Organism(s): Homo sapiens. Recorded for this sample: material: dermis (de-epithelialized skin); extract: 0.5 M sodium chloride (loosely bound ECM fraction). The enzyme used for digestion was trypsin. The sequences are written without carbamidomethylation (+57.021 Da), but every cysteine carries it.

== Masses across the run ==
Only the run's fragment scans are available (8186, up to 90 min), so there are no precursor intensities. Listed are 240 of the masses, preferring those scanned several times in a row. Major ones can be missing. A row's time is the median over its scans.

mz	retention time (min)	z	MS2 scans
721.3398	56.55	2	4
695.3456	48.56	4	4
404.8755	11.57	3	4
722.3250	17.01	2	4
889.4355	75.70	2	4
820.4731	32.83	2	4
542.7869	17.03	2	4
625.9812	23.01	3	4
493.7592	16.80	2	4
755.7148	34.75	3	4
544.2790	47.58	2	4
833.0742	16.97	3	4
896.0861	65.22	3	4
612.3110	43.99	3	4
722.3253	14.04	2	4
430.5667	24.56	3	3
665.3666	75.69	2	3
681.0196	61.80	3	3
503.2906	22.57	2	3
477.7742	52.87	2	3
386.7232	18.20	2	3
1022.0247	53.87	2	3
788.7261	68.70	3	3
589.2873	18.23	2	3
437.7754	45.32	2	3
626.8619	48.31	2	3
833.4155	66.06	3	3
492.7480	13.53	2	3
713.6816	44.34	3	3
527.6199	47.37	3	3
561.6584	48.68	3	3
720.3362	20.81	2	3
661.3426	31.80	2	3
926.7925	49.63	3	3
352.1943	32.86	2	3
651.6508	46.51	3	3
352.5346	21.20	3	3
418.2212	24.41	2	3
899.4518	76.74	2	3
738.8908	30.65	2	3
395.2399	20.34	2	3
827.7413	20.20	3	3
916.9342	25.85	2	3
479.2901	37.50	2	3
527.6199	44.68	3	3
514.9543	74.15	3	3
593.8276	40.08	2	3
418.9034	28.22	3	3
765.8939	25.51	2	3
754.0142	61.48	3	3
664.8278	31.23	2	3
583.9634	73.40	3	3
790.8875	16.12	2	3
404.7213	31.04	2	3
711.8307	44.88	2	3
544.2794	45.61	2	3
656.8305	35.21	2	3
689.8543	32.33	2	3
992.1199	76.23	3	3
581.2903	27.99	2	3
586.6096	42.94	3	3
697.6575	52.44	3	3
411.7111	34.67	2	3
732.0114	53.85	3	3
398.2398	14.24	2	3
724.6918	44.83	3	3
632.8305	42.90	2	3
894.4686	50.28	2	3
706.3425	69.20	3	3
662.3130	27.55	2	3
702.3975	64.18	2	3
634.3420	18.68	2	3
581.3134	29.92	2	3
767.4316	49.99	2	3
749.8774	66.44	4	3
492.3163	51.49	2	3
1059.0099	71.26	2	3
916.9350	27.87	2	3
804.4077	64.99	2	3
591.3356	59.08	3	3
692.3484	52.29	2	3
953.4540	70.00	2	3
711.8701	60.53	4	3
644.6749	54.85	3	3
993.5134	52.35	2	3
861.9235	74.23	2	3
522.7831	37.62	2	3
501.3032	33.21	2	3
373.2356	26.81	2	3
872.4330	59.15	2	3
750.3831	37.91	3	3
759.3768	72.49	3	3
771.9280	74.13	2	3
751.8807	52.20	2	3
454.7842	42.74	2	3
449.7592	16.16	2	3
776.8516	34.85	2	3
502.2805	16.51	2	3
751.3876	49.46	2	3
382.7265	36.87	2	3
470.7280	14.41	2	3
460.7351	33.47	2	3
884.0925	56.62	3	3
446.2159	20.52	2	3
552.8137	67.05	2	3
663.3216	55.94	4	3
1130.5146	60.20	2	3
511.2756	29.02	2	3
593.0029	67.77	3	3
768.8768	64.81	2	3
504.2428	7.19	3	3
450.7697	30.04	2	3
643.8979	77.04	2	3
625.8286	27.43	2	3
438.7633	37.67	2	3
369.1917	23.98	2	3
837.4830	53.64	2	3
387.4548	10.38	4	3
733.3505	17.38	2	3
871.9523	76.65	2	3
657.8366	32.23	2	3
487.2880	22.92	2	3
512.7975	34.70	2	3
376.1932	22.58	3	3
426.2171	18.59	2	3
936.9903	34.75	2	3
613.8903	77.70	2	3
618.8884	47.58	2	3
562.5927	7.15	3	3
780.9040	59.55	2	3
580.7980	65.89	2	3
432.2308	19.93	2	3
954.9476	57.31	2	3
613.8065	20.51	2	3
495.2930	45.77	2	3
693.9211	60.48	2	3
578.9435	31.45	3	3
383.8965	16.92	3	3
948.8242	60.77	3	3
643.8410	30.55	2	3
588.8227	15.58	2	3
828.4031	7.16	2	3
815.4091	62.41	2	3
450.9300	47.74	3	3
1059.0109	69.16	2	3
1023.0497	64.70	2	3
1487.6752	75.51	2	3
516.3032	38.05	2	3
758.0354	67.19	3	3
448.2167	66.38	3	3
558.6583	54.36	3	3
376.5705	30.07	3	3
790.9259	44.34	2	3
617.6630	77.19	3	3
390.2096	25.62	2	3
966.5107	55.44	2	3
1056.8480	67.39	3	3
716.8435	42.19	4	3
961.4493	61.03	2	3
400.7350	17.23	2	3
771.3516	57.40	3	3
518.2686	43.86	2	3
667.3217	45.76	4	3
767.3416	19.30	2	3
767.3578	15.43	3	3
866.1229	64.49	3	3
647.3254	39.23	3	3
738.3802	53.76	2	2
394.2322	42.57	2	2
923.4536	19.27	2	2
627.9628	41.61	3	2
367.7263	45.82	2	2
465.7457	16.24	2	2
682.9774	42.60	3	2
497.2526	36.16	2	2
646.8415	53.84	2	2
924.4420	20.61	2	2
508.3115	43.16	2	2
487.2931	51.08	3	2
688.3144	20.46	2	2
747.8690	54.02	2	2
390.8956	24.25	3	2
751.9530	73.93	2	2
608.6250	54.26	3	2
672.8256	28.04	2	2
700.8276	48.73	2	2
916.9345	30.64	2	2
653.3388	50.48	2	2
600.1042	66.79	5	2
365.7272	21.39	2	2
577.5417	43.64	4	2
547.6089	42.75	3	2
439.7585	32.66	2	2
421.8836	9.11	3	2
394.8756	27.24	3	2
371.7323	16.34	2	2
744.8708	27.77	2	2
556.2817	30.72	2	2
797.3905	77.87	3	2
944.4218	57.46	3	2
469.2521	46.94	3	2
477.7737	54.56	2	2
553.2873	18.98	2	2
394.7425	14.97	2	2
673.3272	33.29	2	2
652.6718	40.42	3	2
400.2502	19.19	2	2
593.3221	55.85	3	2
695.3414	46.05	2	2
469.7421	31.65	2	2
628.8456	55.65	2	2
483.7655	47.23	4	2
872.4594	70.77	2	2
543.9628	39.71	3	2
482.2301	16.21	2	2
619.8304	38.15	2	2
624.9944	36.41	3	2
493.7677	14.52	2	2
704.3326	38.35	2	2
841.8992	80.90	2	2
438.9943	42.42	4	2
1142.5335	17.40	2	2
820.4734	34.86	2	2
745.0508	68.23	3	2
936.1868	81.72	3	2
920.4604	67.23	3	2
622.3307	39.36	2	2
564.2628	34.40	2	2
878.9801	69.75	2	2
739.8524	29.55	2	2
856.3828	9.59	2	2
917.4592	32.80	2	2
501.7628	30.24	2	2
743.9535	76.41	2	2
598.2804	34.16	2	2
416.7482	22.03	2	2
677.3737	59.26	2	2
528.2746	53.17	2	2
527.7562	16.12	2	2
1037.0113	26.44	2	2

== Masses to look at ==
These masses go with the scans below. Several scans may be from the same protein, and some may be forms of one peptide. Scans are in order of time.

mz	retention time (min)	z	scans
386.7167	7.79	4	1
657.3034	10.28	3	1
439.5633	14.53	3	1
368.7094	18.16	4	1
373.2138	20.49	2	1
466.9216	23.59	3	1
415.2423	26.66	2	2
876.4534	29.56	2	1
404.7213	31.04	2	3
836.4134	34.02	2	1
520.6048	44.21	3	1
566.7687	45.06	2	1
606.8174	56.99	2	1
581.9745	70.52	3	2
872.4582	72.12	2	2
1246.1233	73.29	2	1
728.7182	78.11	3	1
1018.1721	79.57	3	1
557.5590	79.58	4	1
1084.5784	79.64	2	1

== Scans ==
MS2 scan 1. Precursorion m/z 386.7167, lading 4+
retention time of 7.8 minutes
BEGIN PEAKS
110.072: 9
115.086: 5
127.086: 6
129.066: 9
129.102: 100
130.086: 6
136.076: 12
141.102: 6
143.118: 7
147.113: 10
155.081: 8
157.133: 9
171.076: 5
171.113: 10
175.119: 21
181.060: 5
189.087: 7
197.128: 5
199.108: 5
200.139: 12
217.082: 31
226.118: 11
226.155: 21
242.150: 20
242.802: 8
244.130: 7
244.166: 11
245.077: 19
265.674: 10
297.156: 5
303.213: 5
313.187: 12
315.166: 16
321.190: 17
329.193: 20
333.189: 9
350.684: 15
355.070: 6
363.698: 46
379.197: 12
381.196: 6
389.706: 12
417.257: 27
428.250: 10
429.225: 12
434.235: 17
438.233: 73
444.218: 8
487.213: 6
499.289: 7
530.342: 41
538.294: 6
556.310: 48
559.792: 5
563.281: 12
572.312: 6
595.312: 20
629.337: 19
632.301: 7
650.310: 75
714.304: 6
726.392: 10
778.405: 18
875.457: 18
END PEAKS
Best candidate: LGAIAKDPKSETGTR (confidence 0.99)
Ion assignments: y1 +R = 175.119 | y3 +GT = 333.189 | y4 +T = 434.235 | y5 +E = 563.281 | y6 +S = 650.310 | y7 +K = 778.405 | y7²⁺ = 389.706 | y8 +P = 875.457 | y8²⁺ = 438.233 | y10²⁺ +KD = 559.792 | y11²⁺ +A = 595.312 | b2 +LG = 171.113 | b3 +A = 242.150 | y6-H2O = 632.301 | y7-NH3²⁺ = 381.196 | y8-H2O²⁺ = 429.225 | a2 = 143.118 | internal PKS = 313.187 | internal AKD = 315.166 | internal IAKD = 428.250

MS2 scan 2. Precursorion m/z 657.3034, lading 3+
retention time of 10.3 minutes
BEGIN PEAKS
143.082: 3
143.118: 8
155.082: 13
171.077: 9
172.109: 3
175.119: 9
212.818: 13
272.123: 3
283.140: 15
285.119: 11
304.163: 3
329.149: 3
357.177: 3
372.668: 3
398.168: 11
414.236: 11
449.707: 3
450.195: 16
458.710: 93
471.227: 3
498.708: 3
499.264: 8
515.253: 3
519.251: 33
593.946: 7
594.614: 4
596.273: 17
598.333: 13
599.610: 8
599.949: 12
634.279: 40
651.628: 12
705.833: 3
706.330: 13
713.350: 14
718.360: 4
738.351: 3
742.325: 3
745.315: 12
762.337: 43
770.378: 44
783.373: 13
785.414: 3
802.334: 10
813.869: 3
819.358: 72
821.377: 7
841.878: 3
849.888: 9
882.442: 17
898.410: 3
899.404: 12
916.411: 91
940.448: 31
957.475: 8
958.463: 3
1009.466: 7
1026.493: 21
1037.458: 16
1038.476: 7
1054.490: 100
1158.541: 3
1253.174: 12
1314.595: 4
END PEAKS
Best candidate: unidentified

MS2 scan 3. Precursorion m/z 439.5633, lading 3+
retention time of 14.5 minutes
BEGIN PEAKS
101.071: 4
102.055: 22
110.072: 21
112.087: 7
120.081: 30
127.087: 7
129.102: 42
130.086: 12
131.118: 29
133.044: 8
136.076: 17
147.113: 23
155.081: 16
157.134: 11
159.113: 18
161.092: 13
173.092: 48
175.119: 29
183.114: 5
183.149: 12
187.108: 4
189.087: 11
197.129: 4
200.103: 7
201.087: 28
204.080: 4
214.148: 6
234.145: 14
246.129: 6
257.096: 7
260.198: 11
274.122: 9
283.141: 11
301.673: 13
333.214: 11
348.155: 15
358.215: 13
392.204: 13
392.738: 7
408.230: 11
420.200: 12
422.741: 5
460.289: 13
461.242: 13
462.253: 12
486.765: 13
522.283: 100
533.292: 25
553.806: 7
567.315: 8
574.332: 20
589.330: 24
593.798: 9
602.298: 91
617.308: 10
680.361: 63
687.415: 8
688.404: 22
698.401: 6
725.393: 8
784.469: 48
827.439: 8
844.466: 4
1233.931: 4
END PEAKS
Best candidate: LCAQEAEALRR (confidence 0.99)
Ion assignments: y1 +R = 175.119 | y6²⁺ = 358.215 | y7 +E = 844.466 | y8²⁺ +Q = 486.765 | y9²⁺ +A = 522.283 | y10²⁺ +C = 602.298 | b2 +LC = 274.122 | y6-NH3 = 698.401 | y7-NH3 = 827.439 | a2 = 246.129 | imm. Q = 101.071 | imm. E = 102.055 | imm. R-NH3 = 112.087 | imm. C(cam) = 133.044

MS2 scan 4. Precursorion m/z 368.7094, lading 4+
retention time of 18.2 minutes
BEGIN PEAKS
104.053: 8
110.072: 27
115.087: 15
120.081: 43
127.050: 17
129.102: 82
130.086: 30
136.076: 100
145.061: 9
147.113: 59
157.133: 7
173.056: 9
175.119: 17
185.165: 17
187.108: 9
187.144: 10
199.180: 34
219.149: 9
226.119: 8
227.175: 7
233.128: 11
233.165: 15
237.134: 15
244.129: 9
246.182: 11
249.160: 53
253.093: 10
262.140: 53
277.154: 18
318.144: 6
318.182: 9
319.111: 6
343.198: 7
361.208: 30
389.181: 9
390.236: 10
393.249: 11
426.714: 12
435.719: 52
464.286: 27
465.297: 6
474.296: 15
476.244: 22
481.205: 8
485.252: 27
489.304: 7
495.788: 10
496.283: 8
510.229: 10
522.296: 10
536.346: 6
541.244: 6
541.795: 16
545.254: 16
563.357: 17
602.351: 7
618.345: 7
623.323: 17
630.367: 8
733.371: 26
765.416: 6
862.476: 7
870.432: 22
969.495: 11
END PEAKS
Best candidate: IIYIVHDEVKDK (confidence 0.99)
Ion assignments: y1 +K = 147.113 | y2 +D = 262.140 | y4 +VK = 489.304 | y5 +E = 618.345 | y6 +D = 733.371 | y7 +H = 870.432 | y7²⁺ = 435.719 | y8 +V = 969.495 | y8²⁺ = 485.252 | y10²⁺ +YI = 623.323 | b2 +II = 227.175 | b3 +Y = 390.236 | b9²⁺ = 541.795 | y1-H2O = 129.102 | y1-NH3 = 130.086 | y2-H2O = 244.129 | y3-NH3²⁺ = 187.108 | y7-H2O²⁺ = 426.714 | y8-H2O²⁺ = 476.244 | a2 = 199.180 | internal VH = 237.134 | internal IY-CO = 249.160 | internal HD = 253.093 | internal IY = 277.154 | internal VKD = 343.198 | internal VHDE = 481.205 | imm. H = 110.072 | imm. Y = 136.076

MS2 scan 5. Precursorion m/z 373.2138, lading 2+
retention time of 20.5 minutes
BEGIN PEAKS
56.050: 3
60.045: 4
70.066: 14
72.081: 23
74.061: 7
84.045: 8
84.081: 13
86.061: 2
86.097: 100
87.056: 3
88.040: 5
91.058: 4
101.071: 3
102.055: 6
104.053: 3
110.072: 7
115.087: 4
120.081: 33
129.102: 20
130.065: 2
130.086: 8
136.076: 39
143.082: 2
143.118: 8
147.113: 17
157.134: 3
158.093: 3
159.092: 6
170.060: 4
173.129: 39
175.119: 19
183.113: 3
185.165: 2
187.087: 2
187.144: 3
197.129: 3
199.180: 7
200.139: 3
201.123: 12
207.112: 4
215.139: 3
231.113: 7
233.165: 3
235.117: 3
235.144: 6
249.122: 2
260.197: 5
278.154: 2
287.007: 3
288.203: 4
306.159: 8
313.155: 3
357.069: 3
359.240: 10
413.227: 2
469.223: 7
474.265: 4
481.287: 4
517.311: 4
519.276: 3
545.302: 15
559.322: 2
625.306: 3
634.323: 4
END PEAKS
Best candidate: SLADIAR (confidence 0.60)
Ion assignments: y1 +R = 175.119 | y3 +IA = 359.240 | y4 +D = 474.265 | y5 +A = 545.302 | b2 +SL = 201.123 | y1-NH3 = 158.093 | b2-H2O = 183.113 | a1 = 60.045 | a2 = 173.129 | imm. L/I = 86.097 | imm. D = 88.040

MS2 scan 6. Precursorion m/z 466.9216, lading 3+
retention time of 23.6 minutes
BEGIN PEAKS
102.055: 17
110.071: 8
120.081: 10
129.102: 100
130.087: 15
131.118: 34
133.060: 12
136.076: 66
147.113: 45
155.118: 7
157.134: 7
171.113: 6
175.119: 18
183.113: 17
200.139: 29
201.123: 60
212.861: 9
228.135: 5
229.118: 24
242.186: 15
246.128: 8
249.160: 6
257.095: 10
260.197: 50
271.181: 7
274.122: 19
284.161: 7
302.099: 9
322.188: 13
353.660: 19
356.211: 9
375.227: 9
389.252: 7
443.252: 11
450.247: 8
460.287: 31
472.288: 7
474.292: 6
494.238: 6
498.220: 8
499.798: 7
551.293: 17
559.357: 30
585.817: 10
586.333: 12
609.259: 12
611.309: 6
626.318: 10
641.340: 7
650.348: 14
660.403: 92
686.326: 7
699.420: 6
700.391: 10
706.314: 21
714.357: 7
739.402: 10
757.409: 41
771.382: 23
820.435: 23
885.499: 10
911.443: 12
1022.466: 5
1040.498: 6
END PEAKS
Best candidate: VEGDLKGPEVDIK (confidence 0.50); else VEGDLKGPEVDLK (confidence 0.50)
Ion assignments for the first candidate: y1 +K = 147.113 | y2 +I = 260.197 | y3 +D = 375.227 | y4 +V = 474.292 | y6 +PE = 700.391 | y7 +G = 757.409 | y8 +K = 885.499 | y8²⁺ = 443.252 | y9²⁺ +L = 499.798 | y11²⁺ +GD = 585.817 | y12²⁺ +E = 650.348 | b2 +VE = 229.118 | y1-H2O = 129.102 | y1-NH3 = 130.087 | y2-H2O = 242.186 | y7-H2O = 739.402 | y12-H2O²⁺ = 641.340 | a2 = 201.123 | internal EGD = 302.099 | imm. E = 102.055
Probable second peptide in the scan: LCTVATLR (2+), giving y1 = 175.119 | b2 = 274.122 | y3 = 389.252 | y4 = 460.287 | y5 = 559.357 | y6 = 660.403 | y7 = 820.435

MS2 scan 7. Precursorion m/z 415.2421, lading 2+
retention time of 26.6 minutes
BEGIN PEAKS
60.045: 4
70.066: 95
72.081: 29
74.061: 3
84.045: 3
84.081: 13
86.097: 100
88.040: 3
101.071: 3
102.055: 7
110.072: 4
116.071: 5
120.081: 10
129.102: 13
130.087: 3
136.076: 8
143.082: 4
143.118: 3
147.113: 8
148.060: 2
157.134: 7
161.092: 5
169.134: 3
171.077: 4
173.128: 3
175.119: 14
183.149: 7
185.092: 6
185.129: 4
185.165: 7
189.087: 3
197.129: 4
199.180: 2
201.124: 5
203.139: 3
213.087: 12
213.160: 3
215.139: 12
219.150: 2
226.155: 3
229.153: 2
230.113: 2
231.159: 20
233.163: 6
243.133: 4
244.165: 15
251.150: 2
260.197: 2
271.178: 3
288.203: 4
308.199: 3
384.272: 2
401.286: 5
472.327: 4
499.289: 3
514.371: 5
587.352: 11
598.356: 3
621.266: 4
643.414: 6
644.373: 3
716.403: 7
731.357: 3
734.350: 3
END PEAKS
Best candidate: LEDALLR (confidence 0.99)
Ion assignments: y1 +R = 175.119 | y2 +L = 288.203 | y3 +L = 401.286 | y4 +A = 472.327 | y5 +D = 587.352 | y6 +E = 716.403 | b2 +LE = 243.133 | y2-NH3 = 271.178 | a2 = 215.139 | imm. E-H2O = 84.045 | imm. L/I = 86.097 | imm. D = 88.040 | imm. E = 102.055

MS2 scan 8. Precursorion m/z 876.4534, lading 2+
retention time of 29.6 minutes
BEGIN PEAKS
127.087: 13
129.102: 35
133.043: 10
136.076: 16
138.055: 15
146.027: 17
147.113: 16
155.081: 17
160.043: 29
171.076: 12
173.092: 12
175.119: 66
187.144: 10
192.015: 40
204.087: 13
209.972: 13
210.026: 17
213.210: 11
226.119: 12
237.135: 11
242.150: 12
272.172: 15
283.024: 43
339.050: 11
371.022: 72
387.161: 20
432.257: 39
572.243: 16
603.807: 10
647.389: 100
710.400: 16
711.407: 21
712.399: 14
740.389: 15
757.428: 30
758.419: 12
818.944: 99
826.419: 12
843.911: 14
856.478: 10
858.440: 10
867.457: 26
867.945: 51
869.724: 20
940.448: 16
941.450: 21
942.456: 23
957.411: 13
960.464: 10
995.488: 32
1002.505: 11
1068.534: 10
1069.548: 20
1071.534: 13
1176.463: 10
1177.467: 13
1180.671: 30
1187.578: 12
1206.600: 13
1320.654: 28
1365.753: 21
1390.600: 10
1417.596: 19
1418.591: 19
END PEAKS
Best candidate: DRDGQPQVVPVEGSLR (confidence 0.90)
Ion assignments: y1 +R = 175.119 | y4 +GSL = 432.257 | y7 +PVE = 757.428 | y11 = 1180.671 | y13 +GQ = 1365.753 | y15²⁺ +RD = 818.944 | b3 +DRD = 387.161 | b5 +GQ = 572.243 | b9 = 995.488 | b12 +PVE = 1320.654 | y7-NH3 = 740.389 | p-H2O²⁺ = 867.457 | p-NH3²⁺ = 867.945

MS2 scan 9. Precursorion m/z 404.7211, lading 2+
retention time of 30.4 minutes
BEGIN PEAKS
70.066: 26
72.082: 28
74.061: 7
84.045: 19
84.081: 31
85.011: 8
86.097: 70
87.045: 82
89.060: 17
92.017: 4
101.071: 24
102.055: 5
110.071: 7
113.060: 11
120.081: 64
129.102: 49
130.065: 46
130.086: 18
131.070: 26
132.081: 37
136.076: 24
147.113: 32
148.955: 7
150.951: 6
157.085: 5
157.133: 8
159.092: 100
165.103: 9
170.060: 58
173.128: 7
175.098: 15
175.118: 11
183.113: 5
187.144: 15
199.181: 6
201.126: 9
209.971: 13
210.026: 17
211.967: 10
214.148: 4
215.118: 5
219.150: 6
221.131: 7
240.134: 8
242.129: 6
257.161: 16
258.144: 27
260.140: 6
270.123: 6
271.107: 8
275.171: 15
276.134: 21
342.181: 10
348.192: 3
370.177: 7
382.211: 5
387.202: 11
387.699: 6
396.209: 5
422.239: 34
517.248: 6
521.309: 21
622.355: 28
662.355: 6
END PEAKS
Best candidate: LLCGFAK (confidence 0.65)
Ion assignments: y1 +K = 147.113 | y4 +GFA = 422.239 | b3 +LLC = 387.202 | y1-H2O = 129.102 | y1-NH3 = 130.086 | y2-NH3 = 201.126 | y3-NH3 = 348.192 | a2 = 199.181 | p-NH3²⁺ = 396.209 | internal GFA = 276.134 | imm. K-NH3 = 84.081 | imm. L/I = 86.097 | imm. F = 120.081

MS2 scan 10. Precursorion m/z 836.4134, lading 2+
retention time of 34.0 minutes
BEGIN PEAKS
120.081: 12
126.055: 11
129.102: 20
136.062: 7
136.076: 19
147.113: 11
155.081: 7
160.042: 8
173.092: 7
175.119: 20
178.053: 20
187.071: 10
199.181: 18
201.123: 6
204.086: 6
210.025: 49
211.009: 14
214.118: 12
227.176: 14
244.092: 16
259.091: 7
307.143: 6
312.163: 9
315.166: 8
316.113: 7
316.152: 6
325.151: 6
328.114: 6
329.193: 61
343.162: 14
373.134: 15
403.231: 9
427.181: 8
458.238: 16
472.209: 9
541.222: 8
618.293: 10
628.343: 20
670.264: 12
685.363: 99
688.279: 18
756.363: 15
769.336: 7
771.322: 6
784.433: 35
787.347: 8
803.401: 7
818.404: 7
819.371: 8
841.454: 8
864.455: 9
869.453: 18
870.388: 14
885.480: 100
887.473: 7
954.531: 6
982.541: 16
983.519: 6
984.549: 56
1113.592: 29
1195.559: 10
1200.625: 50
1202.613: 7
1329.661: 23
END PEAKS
Best candidate: VGGEESEVTVGGLEPGR (confidence 0.99)
Ion assignments: y1 +R = 175.119 | y3 +PG = 329.193 | y4 +E = 458.238 | y6 +GL = 628.343 | y7 +G = 685.363 | y8 +V = 784.433 | y9 +T = 885.480 | y10 +V = 984.549 | y11 +E = 1113.592 | y12 +S = 1200.625 | y13 +E = 1329.661 | b3 +VGG = 214.118 | b4 +E = 343.162 | b5 +E = 472.209 | b7 +SE = 688.279 | b8 +V = 787.347 | b4-H2O = 325.151 | b6-H2O = 541.222 | b7-H2O = 670.264 | b8-H2O = 769.336 | b9-H2O = 870.388 | a2 = 129.102 | a4 = 315.166 | internal PG = 155.081 | internal GE = 187.071 | internal VT = 201.123 | internal GGE = 244.092 | internal EE = 259.091 | internal GEE = 316.113 | internal SEV = 316.152 | internal GGEE = 373.134

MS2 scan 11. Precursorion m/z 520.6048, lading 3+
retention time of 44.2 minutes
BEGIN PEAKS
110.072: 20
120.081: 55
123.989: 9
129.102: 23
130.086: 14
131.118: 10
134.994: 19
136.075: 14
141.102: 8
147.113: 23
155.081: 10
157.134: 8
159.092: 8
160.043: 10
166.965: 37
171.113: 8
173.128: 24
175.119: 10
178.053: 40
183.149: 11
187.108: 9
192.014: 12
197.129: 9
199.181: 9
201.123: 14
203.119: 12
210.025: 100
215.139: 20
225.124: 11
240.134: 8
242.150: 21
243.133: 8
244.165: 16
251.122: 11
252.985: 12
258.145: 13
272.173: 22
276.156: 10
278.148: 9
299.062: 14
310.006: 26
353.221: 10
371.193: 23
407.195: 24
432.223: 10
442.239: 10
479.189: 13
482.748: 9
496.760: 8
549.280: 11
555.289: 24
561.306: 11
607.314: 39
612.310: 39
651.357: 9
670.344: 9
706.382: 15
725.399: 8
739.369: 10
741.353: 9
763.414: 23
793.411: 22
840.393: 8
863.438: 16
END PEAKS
Best candidate: LQEIEGPSVSIMEK (confidence 0.99)
Ion assignments: y1 +K = 147.113 | y2 +E = 276.156 | y3 +M = 407.195 | y5 +SI = 607.314 | y6 +V = 706.382 | y7 +S = 793.411 | b2 +LQ = 242.150 | b3 +E = 371.193 | b6 +IEG = 670.344 | y1-H2O = 129.102 | y1-NH3 = 130.086 | y2-H2O = 258.145 | b2-NH3 = 225.124

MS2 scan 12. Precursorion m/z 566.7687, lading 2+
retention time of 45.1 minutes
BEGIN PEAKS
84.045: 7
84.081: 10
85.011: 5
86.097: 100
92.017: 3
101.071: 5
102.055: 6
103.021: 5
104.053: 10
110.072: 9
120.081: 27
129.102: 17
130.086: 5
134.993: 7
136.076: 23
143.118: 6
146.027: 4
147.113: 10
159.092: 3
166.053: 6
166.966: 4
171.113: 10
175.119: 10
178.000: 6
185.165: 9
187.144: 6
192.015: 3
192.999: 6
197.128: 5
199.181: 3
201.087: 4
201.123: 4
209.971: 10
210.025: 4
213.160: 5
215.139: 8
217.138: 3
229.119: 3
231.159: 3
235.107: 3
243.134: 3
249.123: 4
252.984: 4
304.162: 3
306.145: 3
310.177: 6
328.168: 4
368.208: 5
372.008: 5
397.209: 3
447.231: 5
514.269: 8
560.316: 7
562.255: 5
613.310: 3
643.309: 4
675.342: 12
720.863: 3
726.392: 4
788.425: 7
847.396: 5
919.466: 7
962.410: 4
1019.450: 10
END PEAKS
Best candidate: LGDGFEGFYK (confidence 0.99)
Ion assignments: y1 +K = 147.113 | y2 +Y = 310.177 | y4 +GF = 514.269 | y5 +E = 643.309 | y7 +GF = 847.396 | y9 +GD = 1019.450 | b2 +LG = 171.113 | y1-H2O = 129.102 | y1-NH3 = 130.086 | a2 = 143.118 | imm. E-H2O = 84.045 | imm. K-NH3 = 84.081 | imm. L/I = 86.097 | imm. E = 102.055 | imm. F = 120.081 | imm. Y = 136.076

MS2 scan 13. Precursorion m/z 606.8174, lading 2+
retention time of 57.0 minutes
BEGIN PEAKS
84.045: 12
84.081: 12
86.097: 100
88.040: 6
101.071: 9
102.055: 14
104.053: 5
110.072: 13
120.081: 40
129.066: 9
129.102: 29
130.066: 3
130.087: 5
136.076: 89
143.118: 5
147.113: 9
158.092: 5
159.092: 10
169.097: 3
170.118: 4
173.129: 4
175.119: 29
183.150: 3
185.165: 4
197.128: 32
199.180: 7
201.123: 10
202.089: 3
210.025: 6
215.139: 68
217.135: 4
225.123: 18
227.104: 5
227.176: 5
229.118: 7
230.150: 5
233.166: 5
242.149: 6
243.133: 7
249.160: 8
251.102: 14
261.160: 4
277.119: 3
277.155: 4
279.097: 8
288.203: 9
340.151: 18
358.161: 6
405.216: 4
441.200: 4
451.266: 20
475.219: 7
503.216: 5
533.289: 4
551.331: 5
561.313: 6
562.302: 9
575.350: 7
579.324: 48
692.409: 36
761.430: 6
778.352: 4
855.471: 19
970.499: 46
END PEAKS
Best candidate: EIDYIQYLR (confidence 0.99)
Ion assignments: y1 +R = 175.119 | y2 +L = 288.203 | y3 +Y = 451.266 | y4 +Q = 579.324 | y5 +I = 692.409 | y6 +Y = 855.471 | y7 +D = 970.499 | b2 +EI = 243.133 | b3 +D = 358.161 | y1-NH3 = 158.092 | y4-H2O = 561.313 | y4-NH3 = 562.302 | y8-H2O²⁺ = 533.289 | b2-H2O = 225.123 | b3-H2O = 340.151 | b4-H2O = 503.216 | a1 = 102.055 | a2 = 215.139 | internal ID-CO = 201.123 | internal ID = 229.118 | internal IQ = 242.149 | internal YI-CO = 249.160 | internal DY-CO = 251.102 | internal YI = 277.155 | internal DY = 279.097 | internal YIQ = 405.216 | imm. E-H2O = 84.045 | imm. L/I = 86.097 | imm. D = 88.040 | imm. Q = 101.071 | imm. Y = 136.076

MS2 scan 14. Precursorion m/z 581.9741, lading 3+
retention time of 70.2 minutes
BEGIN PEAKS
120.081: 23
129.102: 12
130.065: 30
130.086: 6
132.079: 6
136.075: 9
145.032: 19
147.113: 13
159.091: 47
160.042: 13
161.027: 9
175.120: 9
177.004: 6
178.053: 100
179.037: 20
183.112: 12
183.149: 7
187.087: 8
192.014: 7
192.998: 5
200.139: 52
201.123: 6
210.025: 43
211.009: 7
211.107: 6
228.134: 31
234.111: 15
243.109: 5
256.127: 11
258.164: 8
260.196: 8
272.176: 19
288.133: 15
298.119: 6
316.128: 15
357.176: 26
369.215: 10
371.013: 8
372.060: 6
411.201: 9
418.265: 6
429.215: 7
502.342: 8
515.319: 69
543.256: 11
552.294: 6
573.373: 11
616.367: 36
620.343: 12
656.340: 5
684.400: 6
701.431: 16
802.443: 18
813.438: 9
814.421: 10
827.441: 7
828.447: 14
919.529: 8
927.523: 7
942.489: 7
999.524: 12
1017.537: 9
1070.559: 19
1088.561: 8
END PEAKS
Best candidate: NLEWIAGGTWTPSALK (confidence 0.99)
Ion assignments: y1 +K = 147.113 | y2 +L = 260.196 | y4 +SA = 418.265 | y5 +P = 515.319 | y5²⁺ = 258.164 | y6 +T = 616.367 | y7 +W = 802.443 | y10 +GGT = 1017.537 | y11 +A = 1088.561 | b2 +NL = 228.134 | b3 +E = 357.176 | b4 +W = 543.256 | b5 +I = 656.340 | y1-H2O = 129.102 | y1-NH3 = 130.086 | y4-NH3²⁺ = 201.123 | y10-H2O = 999.524 | y11-H2O = 1070.559 | b2-NH3 = 211.107 | a2 = 200.139 | internal PSA = 256.127 | internal TW = 288.133 | internal EW-H2O = 298.119 | internal EW = 316.128 | internal PSAL = 369.215 | internal LEW-H2O = 411.201 | internal LEW = 429.215 | imm. W = 159.091

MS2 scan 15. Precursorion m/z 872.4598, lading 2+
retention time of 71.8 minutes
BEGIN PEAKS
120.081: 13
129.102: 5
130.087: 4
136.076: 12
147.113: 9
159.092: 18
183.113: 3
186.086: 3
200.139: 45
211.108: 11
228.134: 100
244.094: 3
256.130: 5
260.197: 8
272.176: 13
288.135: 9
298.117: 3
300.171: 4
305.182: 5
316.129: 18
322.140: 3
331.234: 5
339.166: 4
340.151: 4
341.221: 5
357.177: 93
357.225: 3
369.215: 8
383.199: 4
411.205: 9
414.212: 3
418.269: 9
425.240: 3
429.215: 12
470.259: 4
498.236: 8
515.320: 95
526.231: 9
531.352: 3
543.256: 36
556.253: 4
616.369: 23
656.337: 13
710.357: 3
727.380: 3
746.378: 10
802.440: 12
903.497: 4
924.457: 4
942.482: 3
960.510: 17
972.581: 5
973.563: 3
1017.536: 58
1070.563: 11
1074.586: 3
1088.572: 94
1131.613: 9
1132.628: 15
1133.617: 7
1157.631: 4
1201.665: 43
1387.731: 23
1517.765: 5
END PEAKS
Same neutral mass as scan 14, at another charge, but 2 min later. Shared peaks include that scan's y1, y2, y4, y5, y6, y7, y10 and y11.
Best candidate: NLEWIAGGTWTPSALK (confidence 0.99)
Ion assignments: y1 +K = 147.113 | y2 +L = 260.197 | y3 +A = 331.234 | y4 +S = 418.269 | y5 +P = 515.320 | y6 +T = 616.369 | y7 +W = 802.440 | y8 +T = 903.497 | y9 +G = 960.510 | y10 +G = 1017.536 | y11 +A = 1088.572 | y12 +I = 1201.665 | y13 +W = 1387.731 | b2 +NL = 228.134 | b3 +E = 357.177 | b4 +W = 543.256 | b5 +I = 656.337 | b6 +A = 727.380 | b9 +GGT = 942.482 | y1-H2O = 129.102 | y1-NH3 = 130.087 | y11-H2O = 1070.563 | b2-NH3 = 211.108 | b3-H2O = 339.166 | b3-NH3 = 340.151 | b4-NH3 = 526.231 | b6-NH3 = 710.357 | b9-H2O = 924.457 | a2 = 200.139 | internal AGG = 186.086 | internal PSA = 256.130 | internal WI-CO = 272.176 | internal TW = 288.135 | internal EW-H2O = 298.117 | internal WI = 300.171 | internal EW = 316.129 | internal PSAL = 369.215 | internal LEW-H2O = 411.205 | internal LEW = 429.215 | imm. W = 159.092

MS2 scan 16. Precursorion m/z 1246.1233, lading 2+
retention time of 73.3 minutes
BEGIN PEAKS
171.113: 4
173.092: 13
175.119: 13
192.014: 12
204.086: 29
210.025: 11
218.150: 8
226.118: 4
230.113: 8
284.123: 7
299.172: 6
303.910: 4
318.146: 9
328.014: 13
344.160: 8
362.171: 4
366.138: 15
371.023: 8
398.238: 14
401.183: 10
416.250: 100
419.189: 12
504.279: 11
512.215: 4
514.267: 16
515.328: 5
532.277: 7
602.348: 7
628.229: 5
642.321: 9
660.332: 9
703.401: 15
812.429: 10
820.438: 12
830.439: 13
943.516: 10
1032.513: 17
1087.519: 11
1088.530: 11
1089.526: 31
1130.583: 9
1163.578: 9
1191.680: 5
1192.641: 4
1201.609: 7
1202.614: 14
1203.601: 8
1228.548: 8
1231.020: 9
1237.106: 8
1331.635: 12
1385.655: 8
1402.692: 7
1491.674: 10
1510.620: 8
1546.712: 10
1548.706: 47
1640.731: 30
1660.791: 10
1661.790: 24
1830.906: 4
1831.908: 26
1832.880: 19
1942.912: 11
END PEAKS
Best candidate: GPYTLQGLLGCELGPDN(+0.98)TSVPTAK at M+2 (confidence 0.90)
Ion assignments: y2 +AK = 218.150 | y4 +PT = 416.250 | y5 +V = 515.328 | y6 +S = 602.348 | y7 +T = 703.401 | y11 = 1087.519 | y15 = 1546.712 | b3 +GPY = 318.146 | b4 +T = 419.189 | b5 +L = 532.277 | b6 +Q = 660.332 | b8 +GL = 830.439 | b9 +L = 943.516 | b13 = 1402.692 | y4-H2O = 398.238 | b4-H2O = 401.183 | b5-H2O = 514.267 | b6-H2O = 642.321 | b8-H2O = 812.429 | b13-NH3 = 1385.655 | a5 = 504.279 | internal LQG = 299.172 | internal PYT-H2O = 344.160 | internal PYT = 362.171 | y11 M+1 = 1088.530 | y11 M+2 = 1089.526

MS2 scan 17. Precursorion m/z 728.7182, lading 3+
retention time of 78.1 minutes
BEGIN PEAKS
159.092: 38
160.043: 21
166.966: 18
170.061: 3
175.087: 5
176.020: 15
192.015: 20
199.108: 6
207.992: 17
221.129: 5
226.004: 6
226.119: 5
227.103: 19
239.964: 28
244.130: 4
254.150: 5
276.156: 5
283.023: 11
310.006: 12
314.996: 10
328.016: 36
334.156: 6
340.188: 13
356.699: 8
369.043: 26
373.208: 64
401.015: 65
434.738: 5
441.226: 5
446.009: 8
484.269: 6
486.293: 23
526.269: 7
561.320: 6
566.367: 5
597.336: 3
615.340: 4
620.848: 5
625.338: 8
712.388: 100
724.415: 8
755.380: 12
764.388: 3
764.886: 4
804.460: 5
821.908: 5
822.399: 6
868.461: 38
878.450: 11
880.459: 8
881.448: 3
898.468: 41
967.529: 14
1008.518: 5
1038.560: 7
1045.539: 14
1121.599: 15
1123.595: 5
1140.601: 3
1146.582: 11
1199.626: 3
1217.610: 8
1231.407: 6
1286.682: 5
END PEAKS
Best candidate: DKPM(+15.99)GPLLVATFWPELPEK (confidence 0.99)
Ion assignments: y2 +EK = 276.156 | y3 +P = 373.208 | y4 +L = 486.293 | y5 +E = 615.340 | y6 +P = 712.388 | y6²⁺ = 356.699 | y7 +W = 898.468 | y8 +F = 1045.539 | y9 +T = 1146.582 | b2 +DK = 244.130 | b7 = 755.380 | b8 +L = 868.461 | b8²⁺ = 434.738 | b9 +V = 967.529 | b9²⁺ = 484.269 | b10 +A = 1038.560 | b12 +TF = 1286.682 | y7-H2O = 880.459 | y7-NH3 = 881.448 | y7-NH3²⁺ = 441.226 | b2-H2O = 226.119 | b2-NH3 = 227.103 | b8-CH4SO = 804.460 | b11-H2O = 1121.599 | internal FW = 334.156 | internal PEL = 340.188 | internal WPEL = 526.269 | internal PM(+15.99)GPLL = 625.338 | imm. W = 159.092

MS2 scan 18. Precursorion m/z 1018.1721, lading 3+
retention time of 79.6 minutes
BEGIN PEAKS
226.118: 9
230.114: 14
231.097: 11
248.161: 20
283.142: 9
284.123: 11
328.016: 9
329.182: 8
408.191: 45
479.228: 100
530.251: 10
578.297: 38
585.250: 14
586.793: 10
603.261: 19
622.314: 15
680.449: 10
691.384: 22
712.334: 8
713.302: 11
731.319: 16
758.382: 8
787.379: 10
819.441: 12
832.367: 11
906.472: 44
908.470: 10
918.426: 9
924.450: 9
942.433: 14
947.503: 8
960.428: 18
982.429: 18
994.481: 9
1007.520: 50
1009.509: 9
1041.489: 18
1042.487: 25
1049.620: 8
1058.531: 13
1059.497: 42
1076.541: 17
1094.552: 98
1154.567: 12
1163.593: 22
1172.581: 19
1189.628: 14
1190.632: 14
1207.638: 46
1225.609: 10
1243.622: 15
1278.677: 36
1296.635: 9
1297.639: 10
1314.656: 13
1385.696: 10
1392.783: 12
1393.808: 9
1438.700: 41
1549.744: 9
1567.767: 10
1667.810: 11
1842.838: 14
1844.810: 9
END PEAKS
Best candidate: TEDSGLQTQVIAAATQCALSTSQLVACTK (confidence 0.99)
Ion assignments: y2 +TK = 248.161 | y3 +C = 408.191 | y4 +A = 479.228 | y5 +V = 578.297 | y6 +L = 691.384 | y7 +Q = 819.441 | y8 +S = 906.472 | y9 +T = 1007.520 | y10 +S = 1094.552 | y11 +L = 1207.638 | y12 +A = 1278.677 | y13 +C = 1438.700 | y15 +TQ = 1667.810 | b2 +TE = 231.097 | b6 = 603.261 | b7 +Q = 731.319 | b8 +T = 832.367 | b9 +Q = 960.428 | b10 +V = 1059.497 | b11 +I = 1172.581 | b12 +A = 1243.622 | b13 +A = 1314.656 | b14 +A = 1385.696 | y10-H2O = 1076.541 | y11-H2O = 1189.628 | y14-NH3 = 1549.744 | b6-H2O = 585.250 | b10-H2O = 1041.489 | b11-H2O = 1154.567 | b13-H2O = 1296.635 | b13-NH3 = 1297.639 | internal QT = 230.114 | internal TQV = 329.182 | y11-H2O M+1 = 1190.632

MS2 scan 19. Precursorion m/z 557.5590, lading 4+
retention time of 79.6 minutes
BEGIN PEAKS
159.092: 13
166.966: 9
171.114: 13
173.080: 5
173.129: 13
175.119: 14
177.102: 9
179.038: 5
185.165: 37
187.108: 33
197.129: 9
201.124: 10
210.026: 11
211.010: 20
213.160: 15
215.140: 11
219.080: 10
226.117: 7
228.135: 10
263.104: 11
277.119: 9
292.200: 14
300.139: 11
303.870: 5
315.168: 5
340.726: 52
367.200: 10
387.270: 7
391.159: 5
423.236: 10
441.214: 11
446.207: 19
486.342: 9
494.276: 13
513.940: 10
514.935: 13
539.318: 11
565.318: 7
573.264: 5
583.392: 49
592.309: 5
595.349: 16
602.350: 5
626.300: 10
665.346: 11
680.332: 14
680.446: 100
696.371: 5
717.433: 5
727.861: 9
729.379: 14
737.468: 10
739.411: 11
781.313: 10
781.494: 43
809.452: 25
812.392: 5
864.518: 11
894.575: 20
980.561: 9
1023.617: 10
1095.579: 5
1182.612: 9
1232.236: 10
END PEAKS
Best candidate: MSVQPTVSLGGFEITPPVVLR (confidence 0.99)
Ion assignments: y1 +R = 175.119 | y3 +VL = 387.270 | y4 +V = 486.342 | y5 +P = 583.392 | y5²⁺ = 292.200 | y6 +P = 680.446 | y6²⁺ = 340.726 | y7 +T = 781.494 | y8 +I = 894.575 | y9 +E = 1023.617 | b2 +MS = 219.080 | b4 +VQ = 446.207 | b3-H2O = 300.139 | b6-H2O = 626.300 | b8-H2O = 812.392 | internal LG = 171.114 | internal TV-CO = 173.129 | internal VL-CO = 185.165 | internal SV = 187.108 | internal PV = 197.129 | internal TV = 201.124 | internal VL = 213.160 | internal IT = 215.140 | internal QP = 226.117 | internal VQ = 228.135 | internal FE = 277.119 | internal SVQ = 315.168 | internal GGFE = 391.159

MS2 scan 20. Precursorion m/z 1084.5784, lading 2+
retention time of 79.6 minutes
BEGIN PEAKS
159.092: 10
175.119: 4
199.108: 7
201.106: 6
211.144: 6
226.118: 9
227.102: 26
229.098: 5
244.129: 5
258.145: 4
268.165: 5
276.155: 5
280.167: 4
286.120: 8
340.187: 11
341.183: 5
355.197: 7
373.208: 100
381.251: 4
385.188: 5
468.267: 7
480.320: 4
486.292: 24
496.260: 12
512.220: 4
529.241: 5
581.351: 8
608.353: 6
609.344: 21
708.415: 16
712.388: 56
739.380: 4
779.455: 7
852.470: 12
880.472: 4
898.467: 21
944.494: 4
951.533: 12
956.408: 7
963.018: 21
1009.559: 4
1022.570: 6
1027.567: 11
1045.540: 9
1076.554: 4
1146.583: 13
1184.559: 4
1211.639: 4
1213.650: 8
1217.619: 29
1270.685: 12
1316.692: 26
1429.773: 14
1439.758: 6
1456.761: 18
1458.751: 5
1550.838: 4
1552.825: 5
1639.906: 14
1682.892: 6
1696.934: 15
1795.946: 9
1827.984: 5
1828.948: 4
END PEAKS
Compared with scan 17, the neutral mass is about 15.99 Da lighter. The peaks in common include scan 17's b2, y2, y3, y4, y6, y7, y8 and y9. Shifted by that mass: scan 17's b7 to 739.380, b8 to 852.470, b9 to 951.533, b10 to 1022.570, b12 to 1270.685.
Best candidate: DKPMGPLLVATFWPELPEK (confidence 0.99)
Ion assignments: y2 +EK = 276.155 | y3 +P = 373.208 | y4 +L = 486.292 | y6 +PE = 712.388 | y7 +W = 898.467 | y8 +F = 1045.540 | y9 +T = 1146.583 | y10 +A = 1217.619 | y11 +V = 1316.692 | y12 +L = 1429.773 | y14 +PL = 1639.906 | y15 +G = 1696.934 | y16 +M = 1827.984 | y17²⁺ +P = 963.018 | b2 +DK = 244.129 | b3 +P = 341.183 | b5 +MG = 529.241 | b7 +PL = 739.380 | b8 +L = 852.470 | b9 +V = 951.533 | b10 +A = 1022.570 | b12 +TF = 1270.685 | b13 +W = 1456.761 | b16 +PEL = 1795.946 | y2-H2O = 258.145 | y3-H2O = 355.197 | b2-H2O = 226.118 | b2-NH3 = 227.102 | b5-NH3 = 512.220 | internal PM-CO = 201.106 | internal PL = 211.144 | internal PM = 229.098 | internal GPL = 268.165 | internal PMG = 286.120 | internal PEL = 340.187 | internal GPLL = 381.251 | internal PMGPL = 496.260 | internal PMGPLL = 609.344 | imm. W = 159.092

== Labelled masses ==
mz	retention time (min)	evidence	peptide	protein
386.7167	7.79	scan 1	LGAIAKDPKSETGTR	COL6A2
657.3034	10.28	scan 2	no label	-
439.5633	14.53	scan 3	LCAQEAEALRR	SYNM
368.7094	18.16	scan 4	IIYIVHDEVKDK	PSMA3
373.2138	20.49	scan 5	SLADIAR (uncertain)	-
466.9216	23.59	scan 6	VEGDLKGPEVDIK (I or L uncertain)	AHNAK
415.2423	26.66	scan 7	LEDALLR	SYNM
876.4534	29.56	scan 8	DRDGQPQVVPVEGSLR	TNXB
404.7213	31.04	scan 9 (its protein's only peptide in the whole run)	LLCGFAK (uncertain)	VPS8, if the peptide is right (rests on one peptide)
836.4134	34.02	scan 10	VGGEESEVTVGGLEPGR	TNXB
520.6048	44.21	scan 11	LQEIEGPSVSIMEK	COL14A1
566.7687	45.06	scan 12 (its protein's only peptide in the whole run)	LGDGFEGFYK	ERAP2 (rests on one peptide)
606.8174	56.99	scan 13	EIDYIQYLR	OLFML1
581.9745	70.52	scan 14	NLEWIAGGTWTPSALK	COL6A2
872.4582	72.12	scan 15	NLEWIAGGTWTPSALK	COL6A2
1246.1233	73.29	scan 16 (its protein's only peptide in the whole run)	GPYTLQGLLGCELGPDN(+0.98)TSVPTAK at M+2	FCGRT (rests on one peptide)
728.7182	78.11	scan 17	DKPM(+15.99)GPLLVATFWPELPEK	MMP2
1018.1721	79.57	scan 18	TEDSGLQTQVIAAATQCALSTSQLVACTK	TLN1
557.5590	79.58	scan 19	MSVQPTVSLGGFEITPPVVLR	NPM1
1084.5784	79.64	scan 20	DKPMGPLLVATFWPELPEK	MMP2

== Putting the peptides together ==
- Scans 1, 14 and 15: 2 peptides of Collagen alpha-2(VI) chain (COL6A2, P12110). These scans cover residues 645-659 and 693-708 of its 1019 residues.
- Scans 3 and 7: 2 peptides of Synemin (SYNM, O15061). These scans cover residues 229-239 and 251-257 of its 1565 residues.
- Scans 8 and 10: 2 peptides of Tenascin-X (TNXB, P22105). These scans cover residues 1812-1827 and 2141-2157 of its 4244 residues.